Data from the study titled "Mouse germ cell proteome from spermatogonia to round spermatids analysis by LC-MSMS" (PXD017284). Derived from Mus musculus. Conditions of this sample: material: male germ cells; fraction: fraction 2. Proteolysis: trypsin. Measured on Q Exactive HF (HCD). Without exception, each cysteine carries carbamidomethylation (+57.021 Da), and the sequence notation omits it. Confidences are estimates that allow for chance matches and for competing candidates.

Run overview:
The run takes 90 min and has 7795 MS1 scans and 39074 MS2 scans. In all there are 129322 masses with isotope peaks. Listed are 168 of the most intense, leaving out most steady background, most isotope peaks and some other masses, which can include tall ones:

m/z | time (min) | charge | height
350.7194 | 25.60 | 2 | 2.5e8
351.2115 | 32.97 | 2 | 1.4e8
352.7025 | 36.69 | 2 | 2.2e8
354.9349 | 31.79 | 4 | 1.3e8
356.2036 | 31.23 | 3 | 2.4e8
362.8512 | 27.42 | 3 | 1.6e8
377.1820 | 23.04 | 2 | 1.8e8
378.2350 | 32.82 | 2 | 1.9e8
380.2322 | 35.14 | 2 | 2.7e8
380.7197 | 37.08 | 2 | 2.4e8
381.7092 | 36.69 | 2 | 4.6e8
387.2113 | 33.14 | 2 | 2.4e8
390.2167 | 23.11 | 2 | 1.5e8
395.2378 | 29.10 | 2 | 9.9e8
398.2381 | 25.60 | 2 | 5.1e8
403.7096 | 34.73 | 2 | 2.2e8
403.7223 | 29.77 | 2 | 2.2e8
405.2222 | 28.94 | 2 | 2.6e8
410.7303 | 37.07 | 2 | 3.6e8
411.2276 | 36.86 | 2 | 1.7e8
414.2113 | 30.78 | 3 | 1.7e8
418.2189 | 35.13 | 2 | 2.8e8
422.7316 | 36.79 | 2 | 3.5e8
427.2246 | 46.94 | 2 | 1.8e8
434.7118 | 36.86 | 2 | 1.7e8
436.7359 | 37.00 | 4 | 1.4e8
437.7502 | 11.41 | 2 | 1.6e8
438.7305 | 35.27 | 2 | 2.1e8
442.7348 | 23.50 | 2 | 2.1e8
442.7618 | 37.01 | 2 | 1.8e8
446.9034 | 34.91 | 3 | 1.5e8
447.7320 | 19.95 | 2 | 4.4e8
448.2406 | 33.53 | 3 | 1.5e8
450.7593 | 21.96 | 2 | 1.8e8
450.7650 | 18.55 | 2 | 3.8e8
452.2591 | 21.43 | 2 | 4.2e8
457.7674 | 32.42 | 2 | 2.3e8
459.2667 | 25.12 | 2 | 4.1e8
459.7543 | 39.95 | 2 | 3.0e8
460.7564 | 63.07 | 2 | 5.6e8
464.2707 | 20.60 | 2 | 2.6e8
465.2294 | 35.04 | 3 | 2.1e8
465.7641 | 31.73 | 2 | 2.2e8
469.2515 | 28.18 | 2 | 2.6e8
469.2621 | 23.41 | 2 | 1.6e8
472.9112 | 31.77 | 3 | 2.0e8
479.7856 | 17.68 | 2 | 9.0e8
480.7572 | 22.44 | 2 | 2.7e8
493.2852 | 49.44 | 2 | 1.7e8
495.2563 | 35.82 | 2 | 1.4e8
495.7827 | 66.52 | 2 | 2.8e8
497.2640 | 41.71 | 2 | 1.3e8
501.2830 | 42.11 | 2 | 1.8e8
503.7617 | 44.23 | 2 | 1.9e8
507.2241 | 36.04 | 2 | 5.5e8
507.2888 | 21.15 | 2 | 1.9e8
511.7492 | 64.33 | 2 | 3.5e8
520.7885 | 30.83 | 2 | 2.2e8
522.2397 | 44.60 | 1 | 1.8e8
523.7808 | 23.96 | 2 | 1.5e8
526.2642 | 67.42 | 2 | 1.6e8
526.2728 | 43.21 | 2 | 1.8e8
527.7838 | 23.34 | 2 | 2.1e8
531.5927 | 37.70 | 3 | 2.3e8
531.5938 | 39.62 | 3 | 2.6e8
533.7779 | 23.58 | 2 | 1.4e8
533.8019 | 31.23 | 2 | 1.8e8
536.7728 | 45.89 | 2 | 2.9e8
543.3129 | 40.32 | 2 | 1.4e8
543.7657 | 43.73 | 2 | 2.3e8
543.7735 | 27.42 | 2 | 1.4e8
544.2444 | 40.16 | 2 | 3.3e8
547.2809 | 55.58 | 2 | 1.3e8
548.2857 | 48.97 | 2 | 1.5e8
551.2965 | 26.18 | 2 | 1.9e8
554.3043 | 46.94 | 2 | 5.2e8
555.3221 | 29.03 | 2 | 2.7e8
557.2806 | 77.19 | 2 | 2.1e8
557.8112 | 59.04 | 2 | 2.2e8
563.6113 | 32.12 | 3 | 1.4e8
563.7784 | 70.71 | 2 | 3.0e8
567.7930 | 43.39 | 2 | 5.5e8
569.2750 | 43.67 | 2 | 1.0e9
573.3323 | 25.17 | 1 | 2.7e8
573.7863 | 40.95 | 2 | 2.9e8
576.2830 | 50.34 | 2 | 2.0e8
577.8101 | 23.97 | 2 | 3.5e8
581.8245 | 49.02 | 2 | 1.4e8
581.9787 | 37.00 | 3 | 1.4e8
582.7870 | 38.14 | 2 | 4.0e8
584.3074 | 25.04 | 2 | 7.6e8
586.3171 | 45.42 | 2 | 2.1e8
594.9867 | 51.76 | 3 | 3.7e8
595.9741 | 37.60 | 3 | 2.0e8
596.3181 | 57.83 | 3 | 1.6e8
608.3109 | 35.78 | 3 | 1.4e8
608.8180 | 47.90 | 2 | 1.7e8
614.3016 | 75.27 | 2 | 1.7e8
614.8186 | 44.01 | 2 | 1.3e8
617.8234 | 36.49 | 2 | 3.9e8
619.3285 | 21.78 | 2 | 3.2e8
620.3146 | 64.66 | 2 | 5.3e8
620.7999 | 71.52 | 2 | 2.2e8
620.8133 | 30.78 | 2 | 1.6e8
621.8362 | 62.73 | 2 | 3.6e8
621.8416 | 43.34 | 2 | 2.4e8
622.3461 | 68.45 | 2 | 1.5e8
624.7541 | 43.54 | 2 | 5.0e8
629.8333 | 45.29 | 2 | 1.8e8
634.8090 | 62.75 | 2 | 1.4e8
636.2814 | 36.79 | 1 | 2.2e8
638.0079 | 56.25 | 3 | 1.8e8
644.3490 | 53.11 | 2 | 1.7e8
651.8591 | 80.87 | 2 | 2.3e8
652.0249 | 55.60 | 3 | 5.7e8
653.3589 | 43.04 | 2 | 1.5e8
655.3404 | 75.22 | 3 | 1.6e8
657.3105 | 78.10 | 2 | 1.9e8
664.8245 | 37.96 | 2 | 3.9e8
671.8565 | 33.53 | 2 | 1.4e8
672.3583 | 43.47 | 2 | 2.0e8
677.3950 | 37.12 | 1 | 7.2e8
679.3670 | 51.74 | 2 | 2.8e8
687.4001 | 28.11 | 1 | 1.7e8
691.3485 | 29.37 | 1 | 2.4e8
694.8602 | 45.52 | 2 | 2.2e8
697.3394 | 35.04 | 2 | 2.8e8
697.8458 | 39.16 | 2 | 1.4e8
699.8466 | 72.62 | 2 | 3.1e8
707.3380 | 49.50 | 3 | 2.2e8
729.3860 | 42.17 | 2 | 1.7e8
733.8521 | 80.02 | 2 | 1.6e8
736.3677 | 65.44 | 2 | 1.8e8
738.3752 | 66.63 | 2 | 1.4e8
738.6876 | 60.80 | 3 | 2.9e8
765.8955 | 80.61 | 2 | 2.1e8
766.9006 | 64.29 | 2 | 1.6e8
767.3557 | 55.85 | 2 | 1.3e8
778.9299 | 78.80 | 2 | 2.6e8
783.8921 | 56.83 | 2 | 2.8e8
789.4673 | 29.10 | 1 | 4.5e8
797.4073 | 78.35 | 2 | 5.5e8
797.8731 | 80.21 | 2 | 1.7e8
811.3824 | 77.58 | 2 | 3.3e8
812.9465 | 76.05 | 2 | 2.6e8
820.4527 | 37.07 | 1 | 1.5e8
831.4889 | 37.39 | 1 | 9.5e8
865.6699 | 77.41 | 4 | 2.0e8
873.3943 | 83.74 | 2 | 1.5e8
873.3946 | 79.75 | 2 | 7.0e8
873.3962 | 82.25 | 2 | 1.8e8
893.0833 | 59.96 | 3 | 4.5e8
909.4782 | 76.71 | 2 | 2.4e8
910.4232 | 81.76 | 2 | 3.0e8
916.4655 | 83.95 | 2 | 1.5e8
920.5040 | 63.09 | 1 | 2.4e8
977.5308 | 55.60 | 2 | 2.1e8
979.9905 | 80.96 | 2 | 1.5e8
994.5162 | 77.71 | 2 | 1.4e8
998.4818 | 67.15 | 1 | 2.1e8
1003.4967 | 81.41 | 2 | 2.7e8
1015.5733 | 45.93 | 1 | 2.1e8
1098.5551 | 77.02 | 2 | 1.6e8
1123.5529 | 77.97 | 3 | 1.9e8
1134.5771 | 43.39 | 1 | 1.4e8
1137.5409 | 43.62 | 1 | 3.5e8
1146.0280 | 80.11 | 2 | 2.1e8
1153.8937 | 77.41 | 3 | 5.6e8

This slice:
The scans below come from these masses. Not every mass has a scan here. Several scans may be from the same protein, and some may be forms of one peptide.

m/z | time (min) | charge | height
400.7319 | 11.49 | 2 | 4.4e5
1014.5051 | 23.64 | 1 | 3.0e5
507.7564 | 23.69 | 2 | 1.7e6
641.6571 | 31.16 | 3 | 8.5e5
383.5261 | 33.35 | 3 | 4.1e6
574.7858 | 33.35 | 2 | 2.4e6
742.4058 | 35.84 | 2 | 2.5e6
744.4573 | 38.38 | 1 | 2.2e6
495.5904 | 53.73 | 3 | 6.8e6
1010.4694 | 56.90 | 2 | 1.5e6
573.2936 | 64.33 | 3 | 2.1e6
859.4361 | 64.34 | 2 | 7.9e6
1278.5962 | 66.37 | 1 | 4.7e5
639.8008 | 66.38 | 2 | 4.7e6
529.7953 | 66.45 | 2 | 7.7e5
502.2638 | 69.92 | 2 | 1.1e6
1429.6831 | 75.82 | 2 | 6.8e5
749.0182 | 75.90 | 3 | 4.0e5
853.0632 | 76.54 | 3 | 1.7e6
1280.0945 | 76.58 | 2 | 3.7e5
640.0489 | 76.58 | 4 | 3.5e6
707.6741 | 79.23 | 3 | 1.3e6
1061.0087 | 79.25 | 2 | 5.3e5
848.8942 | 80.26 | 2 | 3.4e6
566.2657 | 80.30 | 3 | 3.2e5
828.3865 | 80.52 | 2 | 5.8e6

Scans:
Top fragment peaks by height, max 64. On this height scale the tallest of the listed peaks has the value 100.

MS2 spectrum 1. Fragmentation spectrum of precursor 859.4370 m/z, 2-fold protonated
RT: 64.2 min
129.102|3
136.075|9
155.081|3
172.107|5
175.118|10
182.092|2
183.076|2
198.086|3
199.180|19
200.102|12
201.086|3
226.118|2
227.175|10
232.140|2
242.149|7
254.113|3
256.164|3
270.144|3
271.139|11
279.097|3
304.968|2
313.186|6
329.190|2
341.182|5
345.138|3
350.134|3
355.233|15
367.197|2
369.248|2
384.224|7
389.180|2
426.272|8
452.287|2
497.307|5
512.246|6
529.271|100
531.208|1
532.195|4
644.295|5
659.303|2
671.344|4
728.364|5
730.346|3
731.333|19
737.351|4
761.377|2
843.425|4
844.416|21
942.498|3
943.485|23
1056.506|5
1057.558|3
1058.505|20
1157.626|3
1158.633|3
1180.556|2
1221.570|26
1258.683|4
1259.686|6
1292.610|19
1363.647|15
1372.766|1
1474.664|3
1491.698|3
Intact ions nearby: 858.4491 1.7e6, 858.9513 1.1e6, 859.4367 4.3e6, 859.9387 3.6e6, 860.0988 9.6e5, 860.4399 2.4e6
Proposed peptides:
1) LIQAAYDVLSDPQER [confident, 99%]
From: DnaJ homolog subfamily C member 21 (Dnajc21, E9Q8D0)
Peak identities: y1 +R = 175.118, y4 +PQE = 529.271, y5 +D = 644.295, y6 +S = 731.333, y7 +L = 844.416, y8 +V = 943.485, y9 +D = 1058.505, y10 +Y = 1221.570, y11 +A = 1292.610, y12 +A = 1363.647, y13 +Q = 1491.698, b2 +LI = 227.175, b3 +Q = 355.233, b4 +A = 426.272, b5 +A = 497.307, y4-17 = 512.246, y13-17 = 1474.664, y13-18^2 = 737.351, b10-17 = 1057.558, a2 = 199.180, internal-QA-28 = 172.107, internal-QA = 200.102, internal-PQ = 226.118, internal-IQ = 242.149, internal-QAA = 271.139, internal-YD = 279.097, internal-IQA = 313.186, internal-AYD = 350.134, internal-IQAA = 384.224, immonium Y = 136.075
Probably mixed in: GSAEITTLVLAENSPGR, charge 2, m/z 857.95; its peaks: y2 = 232.140, y3 = 329.190, b4 = 345.138, y7 = 730.346, y8 = 843.425, y9 = 942.498

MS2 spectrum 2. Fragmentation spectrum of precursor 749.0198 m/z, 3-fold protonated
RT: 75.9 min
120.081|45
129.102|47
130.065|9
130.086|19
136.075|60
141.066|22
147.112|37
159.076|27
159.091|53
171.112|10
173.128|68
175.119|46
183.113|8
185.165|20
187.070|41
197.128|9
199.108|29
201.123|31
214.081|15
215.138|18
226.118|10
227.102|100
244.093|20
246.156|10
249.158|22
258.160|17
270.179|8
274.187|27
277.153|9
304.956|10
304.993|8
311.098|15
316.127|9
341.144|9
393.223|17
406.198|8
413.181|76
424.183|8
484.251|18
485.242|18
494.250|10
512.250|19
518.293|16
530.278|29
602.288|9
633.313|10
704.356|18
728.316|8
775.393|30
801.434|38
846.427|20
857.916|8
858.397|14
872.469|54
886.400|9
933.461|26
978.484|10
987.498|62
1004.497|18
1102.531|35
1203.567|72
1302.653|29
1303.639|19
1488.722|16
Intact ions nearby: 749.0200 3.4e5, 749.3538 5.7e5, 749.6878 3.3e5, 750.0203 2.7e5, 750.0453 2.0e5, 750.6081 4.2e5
Proposed peptides:
1) ADGSSLPEWVTDN[Deamidated]AGTLHFAR [confident, 99%]
From: Inactive tyrosine-protein kinase 7 (Ptk7, Q8BKG3)
Peak identities: y1 +R = 175.119, y2 +A = 246.156, y3 +F = 393.223, y4 +H = 530.278, y7 +GTL = 801.434, y8 +A = 872.469, y9 +N[Deamidated] = 987.498, y9^2 = 494.250, y10 +D = 1102.531, y11 +T = 1203.567, y11^2 = 602.288, y12 +V = 1302.653, y13 +W = 1488.722, y15^2 +PE = 857.916, b2 +AD = 187.070, b3 +G = 244.093, y9-18^2 = 485.242, a2 = 159.076, internal-PEW = 413.181, internal-PEWV = 512.250, immonium F = 120.081, immonium W = 159.091

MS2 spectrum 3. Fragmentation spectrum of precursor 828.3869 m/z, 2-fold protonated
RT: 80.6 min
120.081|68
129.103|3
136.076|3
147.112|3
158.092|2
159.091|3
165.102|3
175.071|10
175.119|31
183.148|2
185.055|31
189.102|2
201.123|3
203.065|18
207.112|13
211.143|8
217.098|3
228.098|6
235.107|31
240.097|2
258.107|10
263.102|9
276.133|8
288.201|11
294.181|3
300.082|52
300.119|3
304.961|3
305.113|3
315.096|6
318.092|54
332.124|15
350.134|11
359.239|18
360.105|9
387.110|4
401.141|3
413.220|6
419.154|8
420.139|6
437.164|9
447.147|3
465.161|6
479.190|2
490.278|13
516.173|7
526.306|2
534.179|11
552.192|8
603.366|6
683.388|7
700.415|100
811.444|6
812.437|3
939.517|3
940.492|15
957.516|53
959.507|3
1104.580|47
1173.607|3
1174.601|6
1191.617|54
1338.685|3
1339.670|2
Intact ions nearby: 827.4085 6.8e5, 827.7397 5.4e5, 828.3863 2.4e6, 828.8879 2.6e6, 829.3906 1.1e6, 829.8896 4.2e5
Proposed peptides:
1) DSDFSFQEPLMALR [confident, 99%]
From: Serine-protein kinase ATM (Atm, Q62388)
Peak identities: y1 +R = 175.119, y2 +L = 288.201, y3 +A = 359.239, y4 +M = 490.278, y5 +L = 603.366, y6 +P = 700.415, y8 +QE = 957.516, y9 +F = 1104.580, y10 +S = 1191.617, y11 +F = 1338.685, b2 +DS = 203.065, b3 +D = 318.092, b4 +F = 465.161, b5 +S = 552.192, y1-17 = 158.092, y6-17 = 683.388, y7-18 = 811.444, y7-17 = 812.437, y8-17 = 940.492, y10-18 = 1173.607, b2-18 = 185.055, b3-18 = 300.082, b4-18 = 447.147, b5-18 = 534.179, a2 = 175.071, a4 = 437.164, internal-PL-28 = 183.148, internal-FS-28 = 207.112, internal-PL = 211.143, internal-FS-18 = 217.098, internal-FS = 235.107, internal-QE-18 = 240.097, internal-QE = 258.107, internal-DF = 263.102, internal-FQ = 276.133, internal-SDF-18 = 332.124, internal-SDF = 350.134, internal-PLMA = 413.220, internal-PLMAL = 526.306, immonium F = 120.081

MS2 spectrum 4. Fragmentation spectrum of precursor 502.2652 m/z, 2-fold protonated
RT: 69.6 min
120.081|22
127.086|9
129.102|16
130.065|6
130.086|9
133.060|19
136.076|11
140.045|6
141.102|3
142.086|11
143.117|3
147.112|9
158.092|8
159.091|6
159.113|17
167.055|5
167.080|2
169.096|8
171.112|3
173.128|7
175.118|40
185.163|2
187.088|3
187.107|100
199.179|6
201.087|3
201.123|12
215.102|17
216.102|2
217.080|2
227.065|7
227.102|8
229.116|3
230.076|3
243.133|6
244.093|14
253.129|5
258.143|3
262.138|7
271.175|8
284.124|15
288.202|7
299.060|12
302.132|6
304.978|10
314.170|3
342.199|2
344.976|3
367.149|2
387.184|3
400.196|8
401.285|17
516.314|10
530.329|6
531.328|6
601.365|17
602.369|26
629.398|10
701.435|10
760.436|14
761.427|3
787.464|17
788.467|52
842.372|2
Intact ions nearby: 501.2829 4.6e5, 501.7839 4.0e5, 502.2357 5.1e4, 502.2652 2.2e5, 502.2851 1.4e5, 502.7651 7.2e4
Proposed peptides:
1) DQMLDLLR [possible, 60%]
2) DQMIDLLR [unlikely, 35%]
From: Serine-protein kinase ATM (Atm, Q62388) (or a close relative)
Peak identities, taking the likeliest candidate: y1 +R = 175.118, y2 +L = 288.202, y3 +L = 401.285, y4 +D = 516.314, y5 +L = 629.398, y6 +M = 760.436, b2 +DQ = 244.093, y1-17 = 158.092, y2-17 = 271.175, b2-17 = 227.065

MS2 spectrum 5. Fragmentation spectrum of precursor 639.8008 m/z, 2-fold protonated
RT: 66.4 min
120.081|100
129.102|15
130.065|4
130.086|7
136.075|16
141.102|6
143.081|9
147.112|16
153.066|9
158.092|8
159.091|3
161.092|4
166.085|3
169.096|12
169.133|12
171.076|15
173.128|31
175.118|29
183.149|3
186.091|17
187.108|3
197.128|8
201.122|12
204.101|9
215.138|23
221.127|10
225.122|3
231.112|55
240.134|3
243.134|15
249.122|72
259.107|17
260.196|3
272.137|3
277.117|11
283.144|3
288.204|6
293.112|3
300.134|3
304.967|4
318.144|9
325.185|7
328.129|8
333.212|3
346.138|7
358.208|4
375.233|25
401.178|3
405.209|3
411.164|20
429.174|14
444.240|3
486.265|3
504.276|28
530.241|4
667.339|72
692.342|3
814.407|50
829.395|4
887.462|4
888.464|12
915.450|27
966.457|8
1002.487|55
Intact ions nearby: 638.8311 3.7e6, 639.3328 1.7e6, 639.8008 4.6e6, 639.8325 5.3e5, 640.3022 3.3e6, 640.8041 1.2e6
Proposed peptides:
1) EFSTFYESLR [confident, 99%]
From: Serine-protein kinase ATM (Atm, Q62388)
Peak identities: y1 +R = 175.118, y2 +L = 288.204, y3 +S = 375.233, y4 +E = 504.276, y5 +Y = 667.339, y6 +F = 814.407, y7 +T = 915.450, y8 +S = 1002.487, b2 +EF = 277.117, y1-17 = 158.092, y3-17 = 358.208, y4-18 = 486.265, b2-18 = 259.107, b3-18 = 346.138, a2 = 249.122, internal-SL-28 = 173.128, internal-SL = 201.122, internal-YE = 293.112, immonium F = 120.081, immonium Y = 136.075

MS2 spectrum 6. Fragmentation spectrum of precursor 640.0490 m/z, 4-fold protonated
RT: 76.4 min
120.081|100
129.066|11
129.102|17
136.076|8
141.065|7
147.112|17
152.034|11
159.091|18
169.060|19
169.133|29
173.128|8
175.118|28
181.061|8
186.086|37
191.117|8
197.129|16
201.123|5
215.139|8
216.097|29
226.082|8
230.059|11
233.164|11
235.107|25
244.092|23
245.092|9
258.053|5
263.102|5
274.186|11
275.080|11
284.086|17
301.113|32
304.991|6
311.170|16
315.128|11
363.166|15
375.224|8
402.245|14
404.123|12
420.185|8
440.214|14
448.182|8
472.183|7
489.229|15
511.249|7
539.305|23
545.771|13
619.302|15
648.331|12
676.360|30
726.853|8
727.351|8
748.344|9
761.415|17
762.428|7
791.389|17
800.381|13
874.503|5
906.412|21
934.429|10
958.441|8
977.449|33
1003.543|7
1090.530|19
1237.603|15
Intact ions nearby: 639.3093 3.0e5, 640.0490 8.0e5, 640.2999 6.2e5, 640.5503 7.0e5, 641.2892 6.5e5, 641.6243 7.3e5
Proposed peptides:
1) GQDFPVNEAFSQFLADDHHQVR [confident, 99%]
From: Serine-protein kinase ATM (Atm, Q62388)
Peak identities: y1 +R = 175.118, y2 +V = 274.186, y3 +Q = 402.245, y4 +H = 539.305, y5 +H = 676.360, y6 +D = 791.389, y7 +D = 906.412, y8 +A = 977.449, y8^2 = 489.229, y9 +L = 1090.530, y9^2 = 545.771, y10 +F = 1237.603, y10^2 = 619.302, y12^2 +SQ = 726.853, y13^2 +F = 800.381, b2 +GQ = 186.086, b3 +D = 301.113, b4 +F = 448.182, b2-17 = 169.060, b3-17 = 284.086, a4 = 420.185, internal-PV-28 = 169.133, internal-PV = 197.129, internal-SQ = 216.097, internal-FS = 235.107, internal-QD = 244.092, internal-DF = 263.102, internal-PVN = 311.170, internal-NEA = 315.128, internal-FSQ = 363.166, internal-PVNE = 440.214, internal-PVNEA = 511.249, immonium F = 120.081, y12^2 13C = 727.351

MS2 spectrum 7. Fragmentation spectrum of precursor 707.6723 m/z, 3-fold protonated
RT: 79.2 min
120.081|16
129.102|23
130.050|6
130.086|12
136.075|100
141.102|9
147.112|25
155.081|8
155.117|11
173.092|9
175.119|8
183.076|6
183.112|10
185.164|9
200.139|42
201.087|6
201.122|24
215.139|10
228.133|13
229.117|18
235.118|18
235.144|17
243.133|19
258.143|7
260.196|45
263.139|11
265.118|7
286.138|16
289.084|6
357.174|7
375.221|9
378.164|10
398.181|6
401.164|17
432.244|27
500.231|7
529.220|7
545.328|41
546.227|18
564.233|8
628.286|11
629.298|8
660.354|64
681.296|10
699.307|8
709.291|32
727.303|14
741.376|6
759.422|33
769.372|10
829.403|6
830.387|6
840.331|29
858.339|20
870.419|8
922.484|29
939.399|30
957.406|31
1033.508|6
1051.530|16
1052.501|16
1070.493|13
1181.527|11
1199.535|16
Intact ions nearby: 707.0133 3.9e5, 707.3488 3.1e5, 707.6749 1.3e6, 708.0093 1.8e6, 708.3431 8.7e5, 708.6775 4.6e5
Proposed peptides:
1) EAEPHYMVLEYVDLGDLK [confident, 99%]
From: Inactive tyrosine-protein kinase 7 (Ptk7, Q8BKG3)
Peak identities: y1 +K = 147.112, y2 +L = 260.196, y3 +D = 375.221, y4 +G = 432.244, y5 +L = 545.328, y6 +D = 660.354, y7 +V = 759.422, y8 +Y = 922.484, y9 +E = 1051.530, b2 +EA = 201.087, b6 = 727.303, b7 +M = 858.339, b8 +V = 957.406, b9 +L = 1070.493, b10 +E = 1199.535, y1-18 = 129.102, y1-17 = 130.086, y9-18 = 1033.508, b2-18 = 183.076, b5-18 = 546.227, b6-18 = 709.291, b7-18 = 840.331, b8-18 = 939.399, b10-18 = 1181.527, a2 = 173.092, a6 = 699.307, internal-DL-28 = 201.122, internal-LE-28 = 215.139, internal-DL = 229.117, internal-PH = 235.118, internal-YV-28 = 235.144, internal-LE = 243.133, internal-YV = 263.139, internal-DLG = 286.138, internal-YVD = 378.164, internal-PHY = 398.181, internal-DLGD = 401.164, internal-PHYM = 529.220, internal-PHYMV = 628.286, internal-PHYMVL = 741.376, immonium Y = 136.075

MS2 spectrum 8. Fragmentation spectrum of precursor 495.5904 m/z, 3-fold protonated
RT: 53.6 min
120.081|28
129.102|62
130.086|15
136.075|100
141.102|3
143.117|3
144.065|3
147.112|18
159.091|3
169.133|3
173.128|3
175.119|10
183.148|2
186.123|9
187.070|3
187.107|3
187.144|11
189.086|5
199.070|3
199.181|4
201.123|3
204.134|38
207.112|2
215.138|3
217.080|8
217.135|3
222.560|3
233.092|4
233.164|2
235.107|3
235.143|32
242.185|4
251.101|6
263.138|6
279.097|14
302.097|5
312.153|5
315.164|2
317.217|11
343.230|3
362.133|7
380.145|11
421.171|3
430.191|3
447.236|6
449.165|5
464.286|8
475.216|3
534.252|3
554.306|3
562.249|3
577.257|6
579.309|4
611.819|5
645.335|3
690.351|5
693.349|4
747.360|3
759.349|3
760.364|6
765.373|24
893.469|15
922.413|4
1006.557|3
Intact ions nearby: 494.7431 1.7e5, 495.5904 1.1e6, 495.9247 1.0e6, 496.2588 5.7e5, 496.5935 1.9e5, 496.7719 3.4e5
Proposed peptides:
1) VYDTLKGEDFLGK [confident, 99%]
From: Serine-protein kinase ATM (Atm, Q62388)
Peak identities: y1 +K = 147.112, y2 +G = 204.134, y3 +L = 317.217, y4 +F = 464.286, y5 +D = 579.309, y7 +GE = 765.373, y8 +K = 893.469, y8^2 = 447.236, y9 +L = 1006.557, y10^2 +T = 554.306, y11^2 +D = 611.819, y12^2 +Y = 693.349, b2 +VY = 263.138, y1-18 = 129.102, y1-17 = 130.086, y2-18 = 186.123, y2-17 = 187.107, y6-18 = 690.351, y7-18 = 747.360, a2 = 235.143, internal-GE = 187.070, internal-TL-28 = 187.144, internal-DT-28 = 189.086, internal-DT-18 = 199.070, internal-TL = 215.138, internal-DT = 217.080, internal-LK = 242.185, internal-YD-28 = 251.101, internal-YD = 279.097, internal-GED = 302.097, internal-KGE = 315.164, internal-TLK = 343.230, internal-YDT-18 = 362.133, internal-YDT = 380.145, internal-KGED = 430.191, internal-GEDF = 449.165, immonium F = 120.081, immonium Y = 136.075

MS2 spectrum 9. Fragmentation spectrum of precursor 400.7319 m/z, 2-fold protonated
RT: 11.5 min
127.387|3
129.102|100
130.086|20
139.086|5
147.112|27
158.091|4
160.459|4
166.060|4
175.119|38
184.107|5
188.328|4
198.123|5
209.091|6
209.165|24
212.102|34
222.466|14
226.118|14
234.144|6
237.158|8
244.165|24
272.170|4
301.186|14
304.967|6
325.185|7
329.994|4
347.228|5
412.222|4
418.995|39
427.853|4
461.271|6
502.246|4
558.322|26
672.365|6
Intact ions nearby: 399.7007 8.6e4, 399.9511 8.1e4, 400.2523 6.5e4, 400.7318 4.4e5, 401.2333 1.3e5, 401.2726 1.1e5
Proposed peptides:
1) KNPNLSK [confident, 99%]
From: 26S proteasome non-ATPase regulatory subunit 8 (Psmd8, Q9CX56)
Peak identities: y1 +K = 147.112, y2 +S = 234.144, y3 +L = 347.228, y4 +N = 461.271, y5 +P = 558.322, y6 +N = 672.365, y1-18 = 129.102, y1-17 = 130.086, b2-17 = 226.118, internal-PNL = 325.185

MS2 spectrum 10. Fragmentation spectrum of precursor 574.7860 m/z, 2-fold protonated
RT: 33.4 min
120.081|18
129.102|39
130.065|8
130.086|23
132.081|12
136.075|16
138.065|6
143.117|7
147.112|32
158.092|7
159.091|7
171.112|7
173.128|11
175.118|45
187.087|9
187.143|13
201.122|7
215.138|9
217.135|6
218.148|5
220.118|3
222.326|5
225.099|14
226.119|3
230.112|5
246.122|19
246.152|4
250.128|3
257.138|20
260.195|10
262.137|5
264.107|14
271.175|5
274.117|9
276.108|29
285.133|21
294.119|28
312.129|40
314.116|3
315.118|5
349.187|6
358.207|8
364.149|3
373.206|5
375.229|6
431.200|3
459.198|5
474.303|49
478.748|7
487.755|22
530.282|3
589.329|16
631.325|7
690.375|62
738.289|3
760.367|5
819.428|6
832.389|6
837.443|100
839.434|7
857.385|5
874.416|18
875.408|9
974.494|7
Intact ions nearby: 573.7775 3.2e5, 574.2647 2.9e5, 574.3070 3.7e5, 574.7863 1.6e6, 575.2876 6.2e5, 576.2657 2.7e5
Proposed peptides:
1) SSHFTDVSLR [confident, 99%]
From: Serine-protein kinase ATM (Atm, Q62388)
Peak identities: y1 +R = 175.118, y4 +VSL = 474.303, y5 +D = 589.329, y6 +T = 690.375, y7 +F = 837.443, y8 +H = 974.494, y8^2 = 487.755, b3 +SSH = 312.129, b4 +F = 459.198, y1-17 = 158.092, y2-17 = 271.175, y3-17 = 358.207, y7-18 = 819.428, y8-18^2 = 478.748, b3-18 = 294.119, a4 = 431.200, internal-SL-28 = 173.128, internal-SL = 201.122, internal-SH = 225.099, internal-HF-28 = 257.138, internal-HF = 285.133, internal-FTD = 364.149, immonium F = 120.081
Probably mixed in: SWNETFHAR, charge 2, m/z 574.26; its peaks: b2 = 274.117, y4 = 530.282, y5 = 631.325, y6 = 760.367, y7 = 874.416

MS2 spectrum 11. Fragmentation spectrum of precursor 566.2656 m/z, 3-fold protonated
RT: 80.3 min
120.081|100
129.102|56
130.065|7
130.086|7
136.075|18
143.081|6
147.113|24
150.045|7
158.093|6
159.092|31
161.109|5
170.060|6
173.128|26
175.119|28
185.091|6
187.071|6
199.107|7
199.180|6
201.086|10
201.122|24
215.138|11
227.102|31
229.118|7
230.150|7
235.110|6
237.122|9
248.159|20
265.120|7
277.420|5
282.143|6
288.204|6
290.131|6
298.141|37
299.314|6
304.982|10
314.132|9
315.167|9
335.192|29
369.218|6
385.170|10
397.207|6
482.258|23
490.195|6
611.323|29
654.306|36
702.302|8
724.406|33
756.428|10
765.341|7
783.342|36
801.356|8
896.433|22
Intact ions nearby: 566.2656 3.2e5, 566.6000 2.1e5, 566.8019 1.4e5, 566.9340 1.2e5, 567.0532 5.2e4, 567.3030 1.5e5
Proposed peptides:
1) WMSPEAVLEGDFSTK [confident, 99%]
From: Inactive tyrosine-protein kinase 7 (Ptk7, Q8BKG3)
Peak identities: y1 +K = 147.113, y2 +T = 248.159, y3 +S = 335.192, y4 +F = 482.258, y6 +GD = 654.306, y7 +E = 783.342, y8 +L = 896.433, b7 = 801.356, y1-18 = 129.102, y1-17 = 130.086, y2-18 = 230.150, y7-18 = 765.341, a2 = 290.131, internal-SP = 185.091, internal-EG = 187.071, internal-PE-28 = 199.107, internal-EA = 201.086, internal-PE = 227.102, internal-PEA = 298.141, internal-SPE = 314.132, internal-SPEA = 385.170, internal-PEAV = 397.207, immonium F = 120.081, immonium W = 159.092

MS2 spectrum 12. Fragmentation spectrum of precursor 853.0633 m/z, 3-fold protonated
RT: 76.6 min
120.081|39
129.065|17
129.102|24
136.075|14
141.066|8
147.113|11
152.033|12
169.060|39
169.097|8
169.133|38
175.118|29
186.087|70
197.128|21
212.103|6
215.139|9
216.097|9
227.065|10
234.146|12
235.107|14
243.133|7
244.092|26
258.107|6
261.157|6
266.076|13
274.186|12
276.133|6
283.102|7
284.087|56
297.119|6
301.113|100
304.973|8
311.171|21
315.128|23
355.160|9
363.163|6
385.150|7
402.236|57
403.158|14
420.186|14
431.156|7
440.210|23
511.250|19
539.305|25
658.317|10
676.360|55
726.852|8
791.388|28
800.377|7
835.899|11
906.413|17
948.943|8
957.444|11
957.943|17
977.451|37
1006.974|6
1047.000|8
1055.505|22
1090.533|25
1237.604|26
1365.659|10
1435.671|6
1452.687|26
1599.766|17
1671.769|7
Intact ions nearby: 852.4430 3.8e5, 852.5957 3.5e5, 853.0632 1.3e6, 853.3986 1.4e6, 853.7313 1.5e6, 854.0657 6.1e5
Same neutral mass as scan 6, in a different charge state and at about the same time. Recurring here: scan 6's y5, y6, y7, y8, y9, y10, y12^2 and y13^2.
Proposed peptides:
1) GQDFPVNEAFSQFLADDHHQVR [confident, 99%]
From: Serine-protein kinase ATM (Atm, Q62388)
Peak identities: y1 +R = 175.118, y2 +V = 274.186, y4 +HQ = 539.305, y5 +H = 676.360, y6 +D = 791.388, y7 +D = 906.413, y8 +A = 977.451, y9 +L = 1090.533, y10 +F = 1237.604, y11 +Q = 1365.659, y12 +S = 1452.687, y12^2 = 726.852, y13 +F = 1599.766, y13^2 = 800.377, y14^2 +A = 835.899, y16^2 +NE = 957.444, y17^2 +V = 1006.974, y18^2 +P = 1055.505, b2 +GQ = 186.087, b3 +D = 301.113, y12-17 = 1435.671, y18-17^2 = 1047.000, b2-17 = 169.060, b3-18 = 283.102, b3-17 = 284.087, b4-17 = 431.156, internal-PV-28 = 169.133, internal-PV = 197.128, internal-SQ = 216.097, internal-FS = 235.107, internal-QD = 244.092, internal-FL = 261.157, internal-QF = 276.133, internal-NEA-18 = 297.119, internal-PVN = 311.171, internal-NEA = 315.128, internal-FSQ = 363.163, internal-PVNE = 440.210, internal-PVNEA = 511.250, internal-PVNEAF = 658.317, immonium F = 120.081, y16^2 13C = 957.943

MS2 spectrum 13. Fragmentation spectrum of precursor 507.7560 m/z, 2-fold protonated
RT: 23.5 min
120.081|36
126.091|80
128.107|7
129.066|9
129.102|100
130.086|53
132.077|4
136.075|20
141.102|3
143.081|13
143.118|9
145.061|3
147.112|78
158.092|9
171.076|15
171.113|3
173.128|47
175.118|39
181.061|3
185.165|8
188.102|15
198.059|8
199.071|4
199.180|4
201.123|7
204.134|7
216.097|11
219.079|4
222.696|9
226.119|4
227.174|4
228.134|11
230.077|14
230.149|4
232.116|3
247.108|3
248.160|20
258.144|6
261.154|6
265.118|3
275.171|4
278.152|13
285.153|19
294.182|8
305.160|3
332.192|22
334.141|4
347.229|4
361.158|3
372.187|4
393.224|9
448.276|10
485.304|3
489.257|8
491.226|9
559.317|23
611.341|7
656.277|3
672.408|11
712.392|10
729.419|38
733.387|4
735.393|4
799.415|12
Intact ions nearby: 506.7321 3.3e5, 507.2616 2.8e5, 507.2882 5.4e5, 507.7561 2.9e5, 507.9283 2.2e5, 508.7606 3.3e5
Proposed peptides:
1) NTSTYTSLK [confident, 99%]
From: Calcium-independent phospholipase A2-gamma (Pnpla8, Q8K1N1)
Peak identities: y1 +K = 147.112, y3 +SL = 347.229, y4 +T = 448.276, y5 +Y = 611.341, y6 +T = 712.392, y7 +S = 799.415, b2 +NT = 216.097, y1-18 = 129.102, y1-17 = 130.086, b2-17 = 199.071, a2 = 188.102, immonium Y = 136.075

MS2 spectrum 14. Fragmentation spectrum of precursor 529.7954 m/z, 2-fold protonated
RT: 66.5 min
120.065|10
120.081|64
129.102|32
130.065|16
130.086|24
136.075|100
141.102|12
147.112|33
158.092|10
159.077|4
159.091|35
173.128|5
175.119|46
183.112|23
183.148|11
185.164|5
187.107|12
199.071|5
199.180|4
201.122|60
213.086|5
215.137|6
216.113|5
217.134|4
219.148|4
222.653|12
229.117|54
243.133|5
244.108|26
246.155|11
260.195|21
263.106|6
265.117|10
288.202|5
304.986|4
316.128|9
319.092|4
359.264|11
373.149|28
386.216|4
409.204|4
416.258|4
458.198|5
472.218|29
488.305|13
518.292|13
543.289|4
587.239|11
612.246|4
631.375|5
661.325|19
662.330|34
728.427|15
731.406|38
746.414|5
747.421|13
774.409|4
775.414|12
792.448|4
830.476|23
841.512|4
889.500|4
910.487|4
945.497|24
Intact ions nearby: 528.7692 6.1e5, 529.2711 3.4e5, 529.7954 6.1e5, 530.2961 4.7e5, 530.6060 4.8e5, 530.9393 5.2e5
Proposed peptides:
1) IDVGWEVIK [confident, 99%]
From: Serine-protein kinase ATM (Atm, Q62388)
Peak identities: y1 +K = 147.112, y2 +I = 260.195, y3 +V = 359.264, y4 +E = 488.305, y6 +GW = 731.406, y7 +V = 830.476, y8 +D = 945.497, b2 +ID = 229.117, y1-18 = 129.102, y1-17 = 130.086, a2 = 201.122, internal-GWE = 373.149, internal-DVGW = 458.198, internal-VGWE = 472.218, immonium W = 159.091

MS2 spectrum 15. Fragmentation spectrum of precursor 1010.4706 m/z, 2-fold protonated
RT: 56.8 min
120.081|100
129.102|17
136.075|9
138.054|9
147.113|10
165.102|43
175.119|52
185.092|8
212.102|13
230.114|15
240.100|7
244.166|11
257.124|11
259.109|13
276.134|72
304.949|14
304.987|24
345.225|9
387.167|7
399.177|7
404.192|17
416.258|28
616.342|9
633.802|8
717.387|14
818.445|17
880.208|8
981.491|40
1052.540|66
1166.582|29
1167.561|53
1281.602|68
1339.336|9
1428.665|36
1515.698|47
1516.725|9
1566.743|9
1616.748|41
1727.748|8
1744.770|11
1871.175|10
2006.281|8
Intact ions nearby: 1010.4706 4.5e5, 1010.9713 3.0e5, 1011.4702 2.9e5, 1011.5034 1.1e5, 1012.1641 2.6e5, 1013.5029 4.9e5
Proposed peptides:
1) FQQTSFNN[Deamidated]AYTTAEAGIR [likely, 75%]
2) FQQTSFN[Deamidated]NAYTTAEAGIR [unlikely, 25%]
From: Serine-protein kinase ATM (Atm, Q62388)
Peak identities, taking the likeliest candidate: y1 +R = 175.119, y3 +GI = 345.225, y4 +A = 416.258, y6 +AE = 616.342, y7 +T = 717.387, y8 +T = 818.445, y9 +Y = 981.491, y10 +A = 1052.540, y11 +N[Deamidated] = 1167.561, y12 +N = 1281.602, y13 +F = 1428.665, y14 +S = 1515.698, y15 +T = 1616.748, b2 +FQ = 276.134, b3 +Q = 404.192, b2-17 = 259.109, b3-17 = 387.167, internal-QT-18 = 212.102, internal-QT = 230.114, internal-QQ = 257.124, immonium F = 120.081, immonium Y = 136.075

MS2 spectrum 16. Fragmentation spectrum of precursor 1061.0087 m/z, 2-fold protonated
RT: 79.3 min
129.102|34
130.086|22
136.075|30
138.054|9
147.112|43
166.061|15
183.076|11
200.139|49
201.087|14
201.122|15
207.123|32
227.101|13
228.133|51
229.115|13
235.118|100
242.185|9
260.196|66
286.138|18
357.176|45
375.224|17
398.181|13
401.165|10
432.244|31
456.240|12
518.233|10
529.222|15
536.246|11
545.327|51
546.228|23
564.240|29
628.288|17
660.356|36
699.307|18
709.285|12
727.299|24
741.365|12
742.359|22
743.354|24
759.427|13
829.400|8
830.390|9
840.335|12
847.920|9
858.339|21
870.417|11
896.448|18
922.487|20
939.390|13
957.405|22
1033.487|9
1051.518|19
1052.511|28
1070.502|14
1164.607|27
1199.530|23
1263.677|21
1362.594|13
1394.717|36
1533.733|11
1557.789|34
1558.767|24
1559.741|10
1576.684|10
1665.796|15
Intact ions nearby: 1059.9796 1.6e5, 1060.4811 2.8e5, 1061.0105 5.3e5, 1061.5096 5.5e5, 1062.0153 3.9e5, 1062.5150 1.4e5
Same neutral mass as scan 7, in a different charge state and at about the same time. Shared peaks include scan 7's y2, y3, y4, y5, y6, y7, y8 and y9.
Proposed peptides:
1) EAEPHYMVLEYVDLGDLK [confident, 99%]
From: Inactive tyrosine-protein kinase 7 (Ptk7, Q8BKG3)
Peak identities: y1 +K = 147.112, y2 +L = 260.196, y3 +D = 375.224, y4 +G = 432.244, y5 +L = 545.327, y6 +D = 660.356, y7 +V = 759.427, y8 +Y = 922.487, y9 +E = 1051.518, y10 +L = 1164.607, y11 +V = 1263.677, y12 +M = 1394.717, y13 +Y = 1557.789, y14^2 +H = 847.920, y15^2 +P = 896.448, b2 +EA = 201.087, b5 +EPH = 564.240, b6 +Y = 727.299, b7 +M = 858.339, b8 +V = 957.405, b9 +L = 1070.502, b10 +E = 1199.530, b11 +Y = 1362.594, b13 +VD = 1576.684, y1-18 = 129.102, y1-17 = 130.086, y2-18 = 242.185, b2-18 = 183.076, b5-18 = 546.228, b6-18 = 709.285, b7-18 = 840.335, b8-18 = 939.390, a5 = 536.246, a6 = 699.307, p-17^2 = 1052.511, internal-DL-28 = 201.122, internal-PH-28 = 207.123, internal-EP = 227.101, internal-DL = 229.115, internal-PH = 235.118, internal-DLG = 286.138, internal-PHY = 398.181, internal-DLGD = 401.165, internal-PHYM = 529.222, internal-PHYMV = 628.288, immonium Y = 136.075

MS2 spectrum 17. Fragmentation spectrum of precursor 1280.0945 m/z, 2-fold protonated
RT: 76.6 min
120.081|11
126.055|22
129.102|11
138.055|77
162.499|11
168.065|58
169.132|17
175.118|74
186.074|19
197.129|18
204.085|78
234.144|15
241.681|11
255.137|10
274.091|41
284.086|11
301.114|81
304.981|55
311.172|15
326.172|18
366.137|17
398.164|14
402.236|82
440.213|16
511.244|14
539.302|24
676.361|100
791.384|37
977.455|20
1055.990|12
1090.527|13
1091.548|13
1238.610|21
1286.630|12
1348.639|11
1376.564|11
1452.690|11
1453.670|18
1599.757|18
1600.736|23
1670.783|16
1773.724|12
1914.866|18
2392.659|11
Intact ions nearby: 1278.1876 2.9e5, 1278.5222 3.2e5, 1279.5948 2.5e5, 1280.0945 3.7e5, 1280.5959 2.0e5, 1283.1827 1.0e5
Proposed peptides:
1) GQDFPVNEAFSQFLADDHHQVR with an M+2 precursor [likely, 75%]
2) GQDFPVN[Deamidated]EAFSQFLADDHHQVR with an M+1 precursor [unlikely, 15%]
From: Serine-protein kinase ATM (Atm, Q62388)
Peak identities, taking the likeliest candidate: y1 +R = 175.118, y4 +HQV = 539.302, y5 +H = 676.361, y6 +D = 791.384, y8 +AD = 977.455, y9 +L = 1090.527, y12 +SQF = 1452.690, y13 +F = 1599.757, y14 +A = 1670.783, b3 +GQD = 301.114, y11-17 = 1348.639, b3-17 = 284.086, internal-PVN = 311.172, internal-PVNE = 440.213, immonium F = 120.081

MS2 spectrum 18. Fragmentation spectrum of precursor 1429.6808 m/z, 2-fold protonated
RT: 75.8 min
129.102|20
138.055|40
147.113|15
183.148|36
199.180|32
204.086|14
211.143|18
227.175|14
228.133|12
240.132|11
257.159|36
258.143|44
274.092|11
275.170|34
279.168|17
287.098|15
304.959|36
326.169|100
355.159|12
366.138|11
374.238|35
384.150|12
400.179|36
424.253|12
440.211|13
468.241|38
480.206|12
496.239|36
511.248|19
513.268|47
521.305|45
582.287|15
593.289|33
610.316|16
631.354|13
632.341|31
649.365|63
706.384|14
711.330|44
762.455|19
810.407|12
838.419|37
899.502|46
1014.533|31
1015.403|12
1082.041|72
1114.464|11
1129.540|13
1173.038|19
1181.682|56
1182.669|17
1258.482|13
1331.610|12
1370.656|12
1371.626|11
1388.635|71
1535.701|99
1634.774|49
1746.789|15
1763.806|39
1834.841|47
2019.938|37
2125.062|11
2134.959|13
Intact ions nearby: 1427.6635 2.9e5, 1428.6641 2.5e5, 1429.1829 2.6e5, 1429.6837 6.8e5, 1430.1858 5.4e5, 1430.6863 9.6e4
Proposed peptides:
1) LLDGNPLDGQAEVFGSDDDHIQFVQK with an M+1 precursor [confident, 99%]
From: Influenza virus NS1A-binding protein homolog (Ivns1abp, Q920Q8)
Peak identities: y1 +K = 147.113, y2 +Q = 275.170, y3 +V = 374.238, y4 +F = 521.305, y5 +Q = 649.365, y6 +I = 762.455, y7 +H = 899.502, y8 +D = 1014.533, y9 +D = 1129.540, y11 +SD = 1331.610, y12 +G = 1388.635, y13 +F = 1535.701, y14 +V = 1634.774, y15 +E = 1763.806, y16 +A = 1834.841, y18 +GQ = 2019.938, y19 +D = 2134.959, y21^2 +PL = 1173.038, b2 +LL = 227.175, b5 +DGN = 513.268, b6 +P = 610.316, b8 +LD = 838.419, y1-18 = 129.102, y2-18 = 257.159, y2-17 = 258.143, y5-17 = 632.341, y12-18 = 1370.656, y12-17 = 1371.626, y15-17 = 1746.789, b5-17 = 496.239, b6-17 = 593.289, b7-17 = 706.384, a2 = 199.180, internal-PL-28 = 183.148, internal-PL = 211.143, internal-VQ = 228.133, internal-DGN = 287.098, internal-PLD = 326.169, internal-DGNP = 384.150, internal-LDGN = 400.179, internal-NPLD = 440.211, internal-PLDGQ = 511.248, internal-PLDGQA = 582.287

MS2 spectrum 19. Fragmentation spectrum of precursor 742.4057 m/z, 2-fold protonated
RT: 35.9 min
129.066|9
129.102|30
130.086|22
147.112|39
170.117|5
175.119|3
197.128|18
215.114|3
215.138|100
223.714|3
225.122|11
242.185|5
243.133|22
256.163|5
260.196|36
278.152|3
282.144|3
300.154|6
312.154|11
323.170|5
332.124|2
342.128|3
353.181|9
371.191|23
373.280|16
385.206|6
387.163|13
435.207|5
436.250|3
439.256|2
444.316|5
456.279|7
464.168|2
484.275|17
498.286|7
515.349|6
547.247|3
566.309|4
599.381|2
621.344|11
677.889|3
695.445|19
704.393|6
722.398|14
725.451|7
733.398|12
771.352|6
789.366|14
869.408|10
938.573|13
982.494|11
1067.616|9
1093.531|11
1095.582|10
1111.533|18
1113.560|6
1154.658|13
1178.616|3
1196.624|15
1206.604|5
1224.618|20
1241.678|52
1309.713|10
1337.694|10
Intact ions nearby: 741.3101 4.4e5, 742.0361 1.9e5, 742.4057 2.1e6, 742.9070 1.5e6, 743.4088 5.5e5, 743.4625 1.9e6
Proposed peptides:
1) EISSESRPPQILK [confident, 99%]
From: Protein O-mannosyl-transferase TMTC3 (Tmtc3, Q8BRH0)
Peak identities: y1 +K = 147.112, y2 +L = 260.196, y3 +I = 373.280, y6 +PPQ = 695.445, y8 +SR = 938.573, y9 +E = 1067.616, y10 +S = 1154.658, y11 +S = 1241.678, y11^2 = 621.344, y12^2 +I = 677.889, b2 +EI = 243.133, b7 = 789.366, b10 +PPQ = 1111.533, b11 +I = 1224.618, b12 +L = 1337.694, y1-18 = 129.102, y1-17 = 130.086, y2-18 = 242.185, b2-18 = 225.122, b3-18 = 312.154, b8-17^2 = 435.207, b10-18 = 1093.531, b11-18 = 1206.604, a2 = 215.138, a11 = 1196.624, a12 = 1309.713, p-18^2 = 733.398, internal-PPQ = 323.170

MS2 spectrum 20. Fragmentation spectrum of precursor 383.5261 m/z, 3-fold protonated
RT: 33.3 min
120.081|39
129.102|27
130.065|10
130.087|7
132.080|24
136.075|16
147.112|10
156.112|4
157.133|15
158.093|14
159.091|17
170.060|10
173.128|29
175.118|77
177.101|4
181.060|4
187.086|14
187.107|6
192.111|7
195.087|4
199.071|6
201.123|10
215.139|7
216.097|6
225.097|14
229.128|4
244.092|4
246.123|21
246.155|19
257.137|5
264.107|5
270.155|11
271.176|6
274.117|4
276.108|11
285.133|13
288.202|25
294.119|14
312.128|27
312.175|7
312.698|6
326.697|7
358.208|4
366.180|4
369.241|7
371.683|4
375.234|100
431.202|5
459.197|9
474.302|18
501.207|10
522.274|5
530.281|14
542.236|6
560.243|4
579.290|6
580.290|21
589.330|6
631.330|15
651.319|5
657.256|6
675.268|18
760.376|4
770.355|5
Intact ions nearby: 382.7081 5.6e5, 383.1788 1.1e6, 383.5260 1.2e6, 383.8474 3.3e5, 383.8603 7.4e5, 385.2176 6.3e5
Same neutral mass as scan 10, in a different charge state and at about the same time. The peaks in common include scan 10's b3, b4, y1, y4 and y5.
Proposed peptides:
1) SSHFTDVSLR [confident, 99%]
From: Serine-protein kinase ATM (Atm, Q62388)
Peak identities: y1 +R = 175.118, y2 +L = 288.202, y3 +S = 375.234, y4 +V = 474.302, y5 +D = 589.330, b3 +SSH = 312.128, b4 +F = 459.197, b5 +T = 560.243, b6 +D = 675.268, y1-17 = 158.093, y2-17 = 271.176, y3-17 = 358.208, b3-18 = 294.119, b5-18 = 542.236, b6-18 = 657.256, a4 = 431.202, internal-SL-28 = 173.128, internal-VS = 187.107, internal-SL = 201.123, internal-SH = 225.097, internal-HF-28 = 257.137, internal-HF = 285.133, internal-HFTD = 501.207, immonium F = 120.081

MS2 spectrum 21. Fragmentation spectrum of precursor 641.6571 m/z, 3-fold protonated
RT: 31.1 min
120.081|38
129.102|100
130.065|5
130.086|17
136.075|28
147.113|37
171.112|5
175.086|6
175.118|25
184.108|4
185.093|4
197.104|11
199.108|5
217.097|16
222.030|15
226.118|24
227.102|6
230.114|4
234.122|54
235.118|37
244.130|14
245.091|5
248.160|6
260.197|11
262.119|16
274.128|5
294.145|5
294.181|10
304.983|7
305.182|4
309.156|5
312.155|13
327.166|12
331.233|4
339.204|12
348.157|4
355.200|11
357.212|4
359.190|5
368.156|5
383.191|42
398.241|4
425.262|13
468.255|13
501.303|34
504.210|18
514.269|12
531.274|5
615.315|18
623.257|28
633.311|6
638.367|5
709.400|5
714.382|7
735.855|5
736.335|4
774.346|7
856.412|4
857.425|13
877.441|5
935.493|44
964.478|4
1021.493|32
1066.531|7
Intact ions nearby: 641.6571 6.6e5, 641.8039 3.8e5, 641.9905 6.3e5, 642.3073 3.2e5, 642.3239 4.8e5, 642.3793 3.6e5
Proposed peptides:
1) DKLSSPTQMPEAHPVSAK [confident, 99%]
From: Calcium-independent phospholipase A2-gamma (Pnpla8, Q8K1N1)
Peak identities: y1 +K = 147.113, y3 +SA = 305.182, y5 +PV = 501.303, y6 +H = 638.367, y7 +A = 709.400, y7^2 = 355.200, y9 +PE = 935.493, y9^2 = 468.255, y10 +M = 1066.531, b2 +DK = 244.130, b3 +L = 357.212, b5 +SS = 531.274, b8 +PTQ = 857.425, y1-18 = 129.102, y1-17 = 130.086, b2-18 = 226.118, b2-17 = 227.102, b3-18 = 339.204, internal-PTQ-18 = 309.156, internal-PTQ = 327.166

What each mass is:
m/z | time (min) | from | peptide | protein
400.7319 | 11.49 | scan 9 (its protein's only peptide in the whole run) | KNPNLSK | Psmd8 (rests on one peptide)
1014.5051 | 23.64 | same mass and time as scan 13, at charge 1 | NTSTYTSLK | Pnpla8
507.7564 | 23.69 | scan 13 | NTSTYTSLK | Pnpla8
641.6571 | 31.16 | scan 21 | DKLSSPTQMPEAHPVSAK | Pnpla8
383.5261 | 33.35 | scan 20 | SSHFTDVSLR | Atm
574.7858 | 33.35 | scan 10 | SSHFTDVSLR | Atm
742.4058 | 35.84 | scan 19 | EISSESRPPQILK | Tmtc3
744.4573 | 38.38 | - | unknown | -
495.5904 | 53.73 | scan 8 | VYDTLKGEDFLGK | Atm
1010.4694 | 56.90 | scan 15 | FQQTSFNN[Deamidated]AYTTAEAGIR (site uncertain) | Atm
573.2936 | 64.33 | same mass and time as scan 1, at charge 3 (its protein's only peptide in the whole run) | LIQAAYDVLSDPQER | Dnajc21 (rests on one peptide)
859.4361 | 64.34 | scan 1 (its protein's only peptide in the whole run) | LIQAAYDVLSDPQER | Dnajc21 (rests on one peptide)
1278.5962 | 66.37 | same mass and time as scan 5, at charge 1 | EFSTFYESLR | Atm
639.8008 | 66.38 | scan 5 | EFSTFYESLR | Atm
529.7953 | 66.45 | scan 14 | IDVGWEVIK | Atm
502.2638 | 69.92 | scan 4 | DQMLDLLR (I or L uncertain) | Atm (or a close relative)
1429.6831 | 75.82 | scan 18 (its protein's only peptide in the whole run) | LLDGNPLDGQAEVFGSDDDHIQFVQK with an M+1 precursor | Ivns1abp (rests on one peptide)
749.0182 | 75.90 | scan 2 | ADGSSLPEWVTDN[Deamidated]AGTLHFAR | Ptk7
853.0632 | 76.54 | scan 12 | GQDFPVNEAFSQFLADDHHQVR | Atm
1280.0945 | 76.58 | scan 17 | GQDFPVNEAFSQFLADDHHQVR with an M+2 precursor (uncertain) | Atm
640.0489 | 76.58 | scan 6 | GQDFPVNEAFSQFLADDHHQVR | Atm
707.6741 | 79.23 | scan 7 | EAEPHYMVLEYVDLGDLK | Ptk7
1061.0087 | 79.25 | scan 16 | EAEPHYMVLEYVDLGDLK | Ptk7
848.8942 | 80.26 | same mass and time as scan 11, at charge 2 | WMSPEAVLEGDFSTK | Ptk7
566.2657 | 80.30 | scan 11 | WMSPEAVLEGDFSTK | Ptk7
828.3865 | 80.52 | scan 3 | DSDFSFQEPLMALR | Atm

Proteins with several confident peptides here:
- Scans 2, 7, 11 and 16: 3 peptides of Inactive tyrosine-protein kinase 7 (Ptk7, Q8BKG3). These scans cover residues 531-551, 859-876 and 964-978 of its 1062 residues.
- Scans 3, 4, 5, 6, 8, 10, 12, 14, 15, 17 and 20: 8 peptides of Serine-protein kinase ATM (Atm, Q62388). These scans cover residues 388-396, 1067-1088, 1118-1135, 1321-1333, 1487-1496, 1632-1639, 2145-2154 and 2223-2236 of its 3066 residues. 1 of the peptides could also come from a close relative.
- Scans 13 and 21: 2 peptides of Calcium-independent phospholipase A2-gamma (Pnpla8, Q8K1N1). These scans cover residues 261-278 and 663-671 of its 776 residues.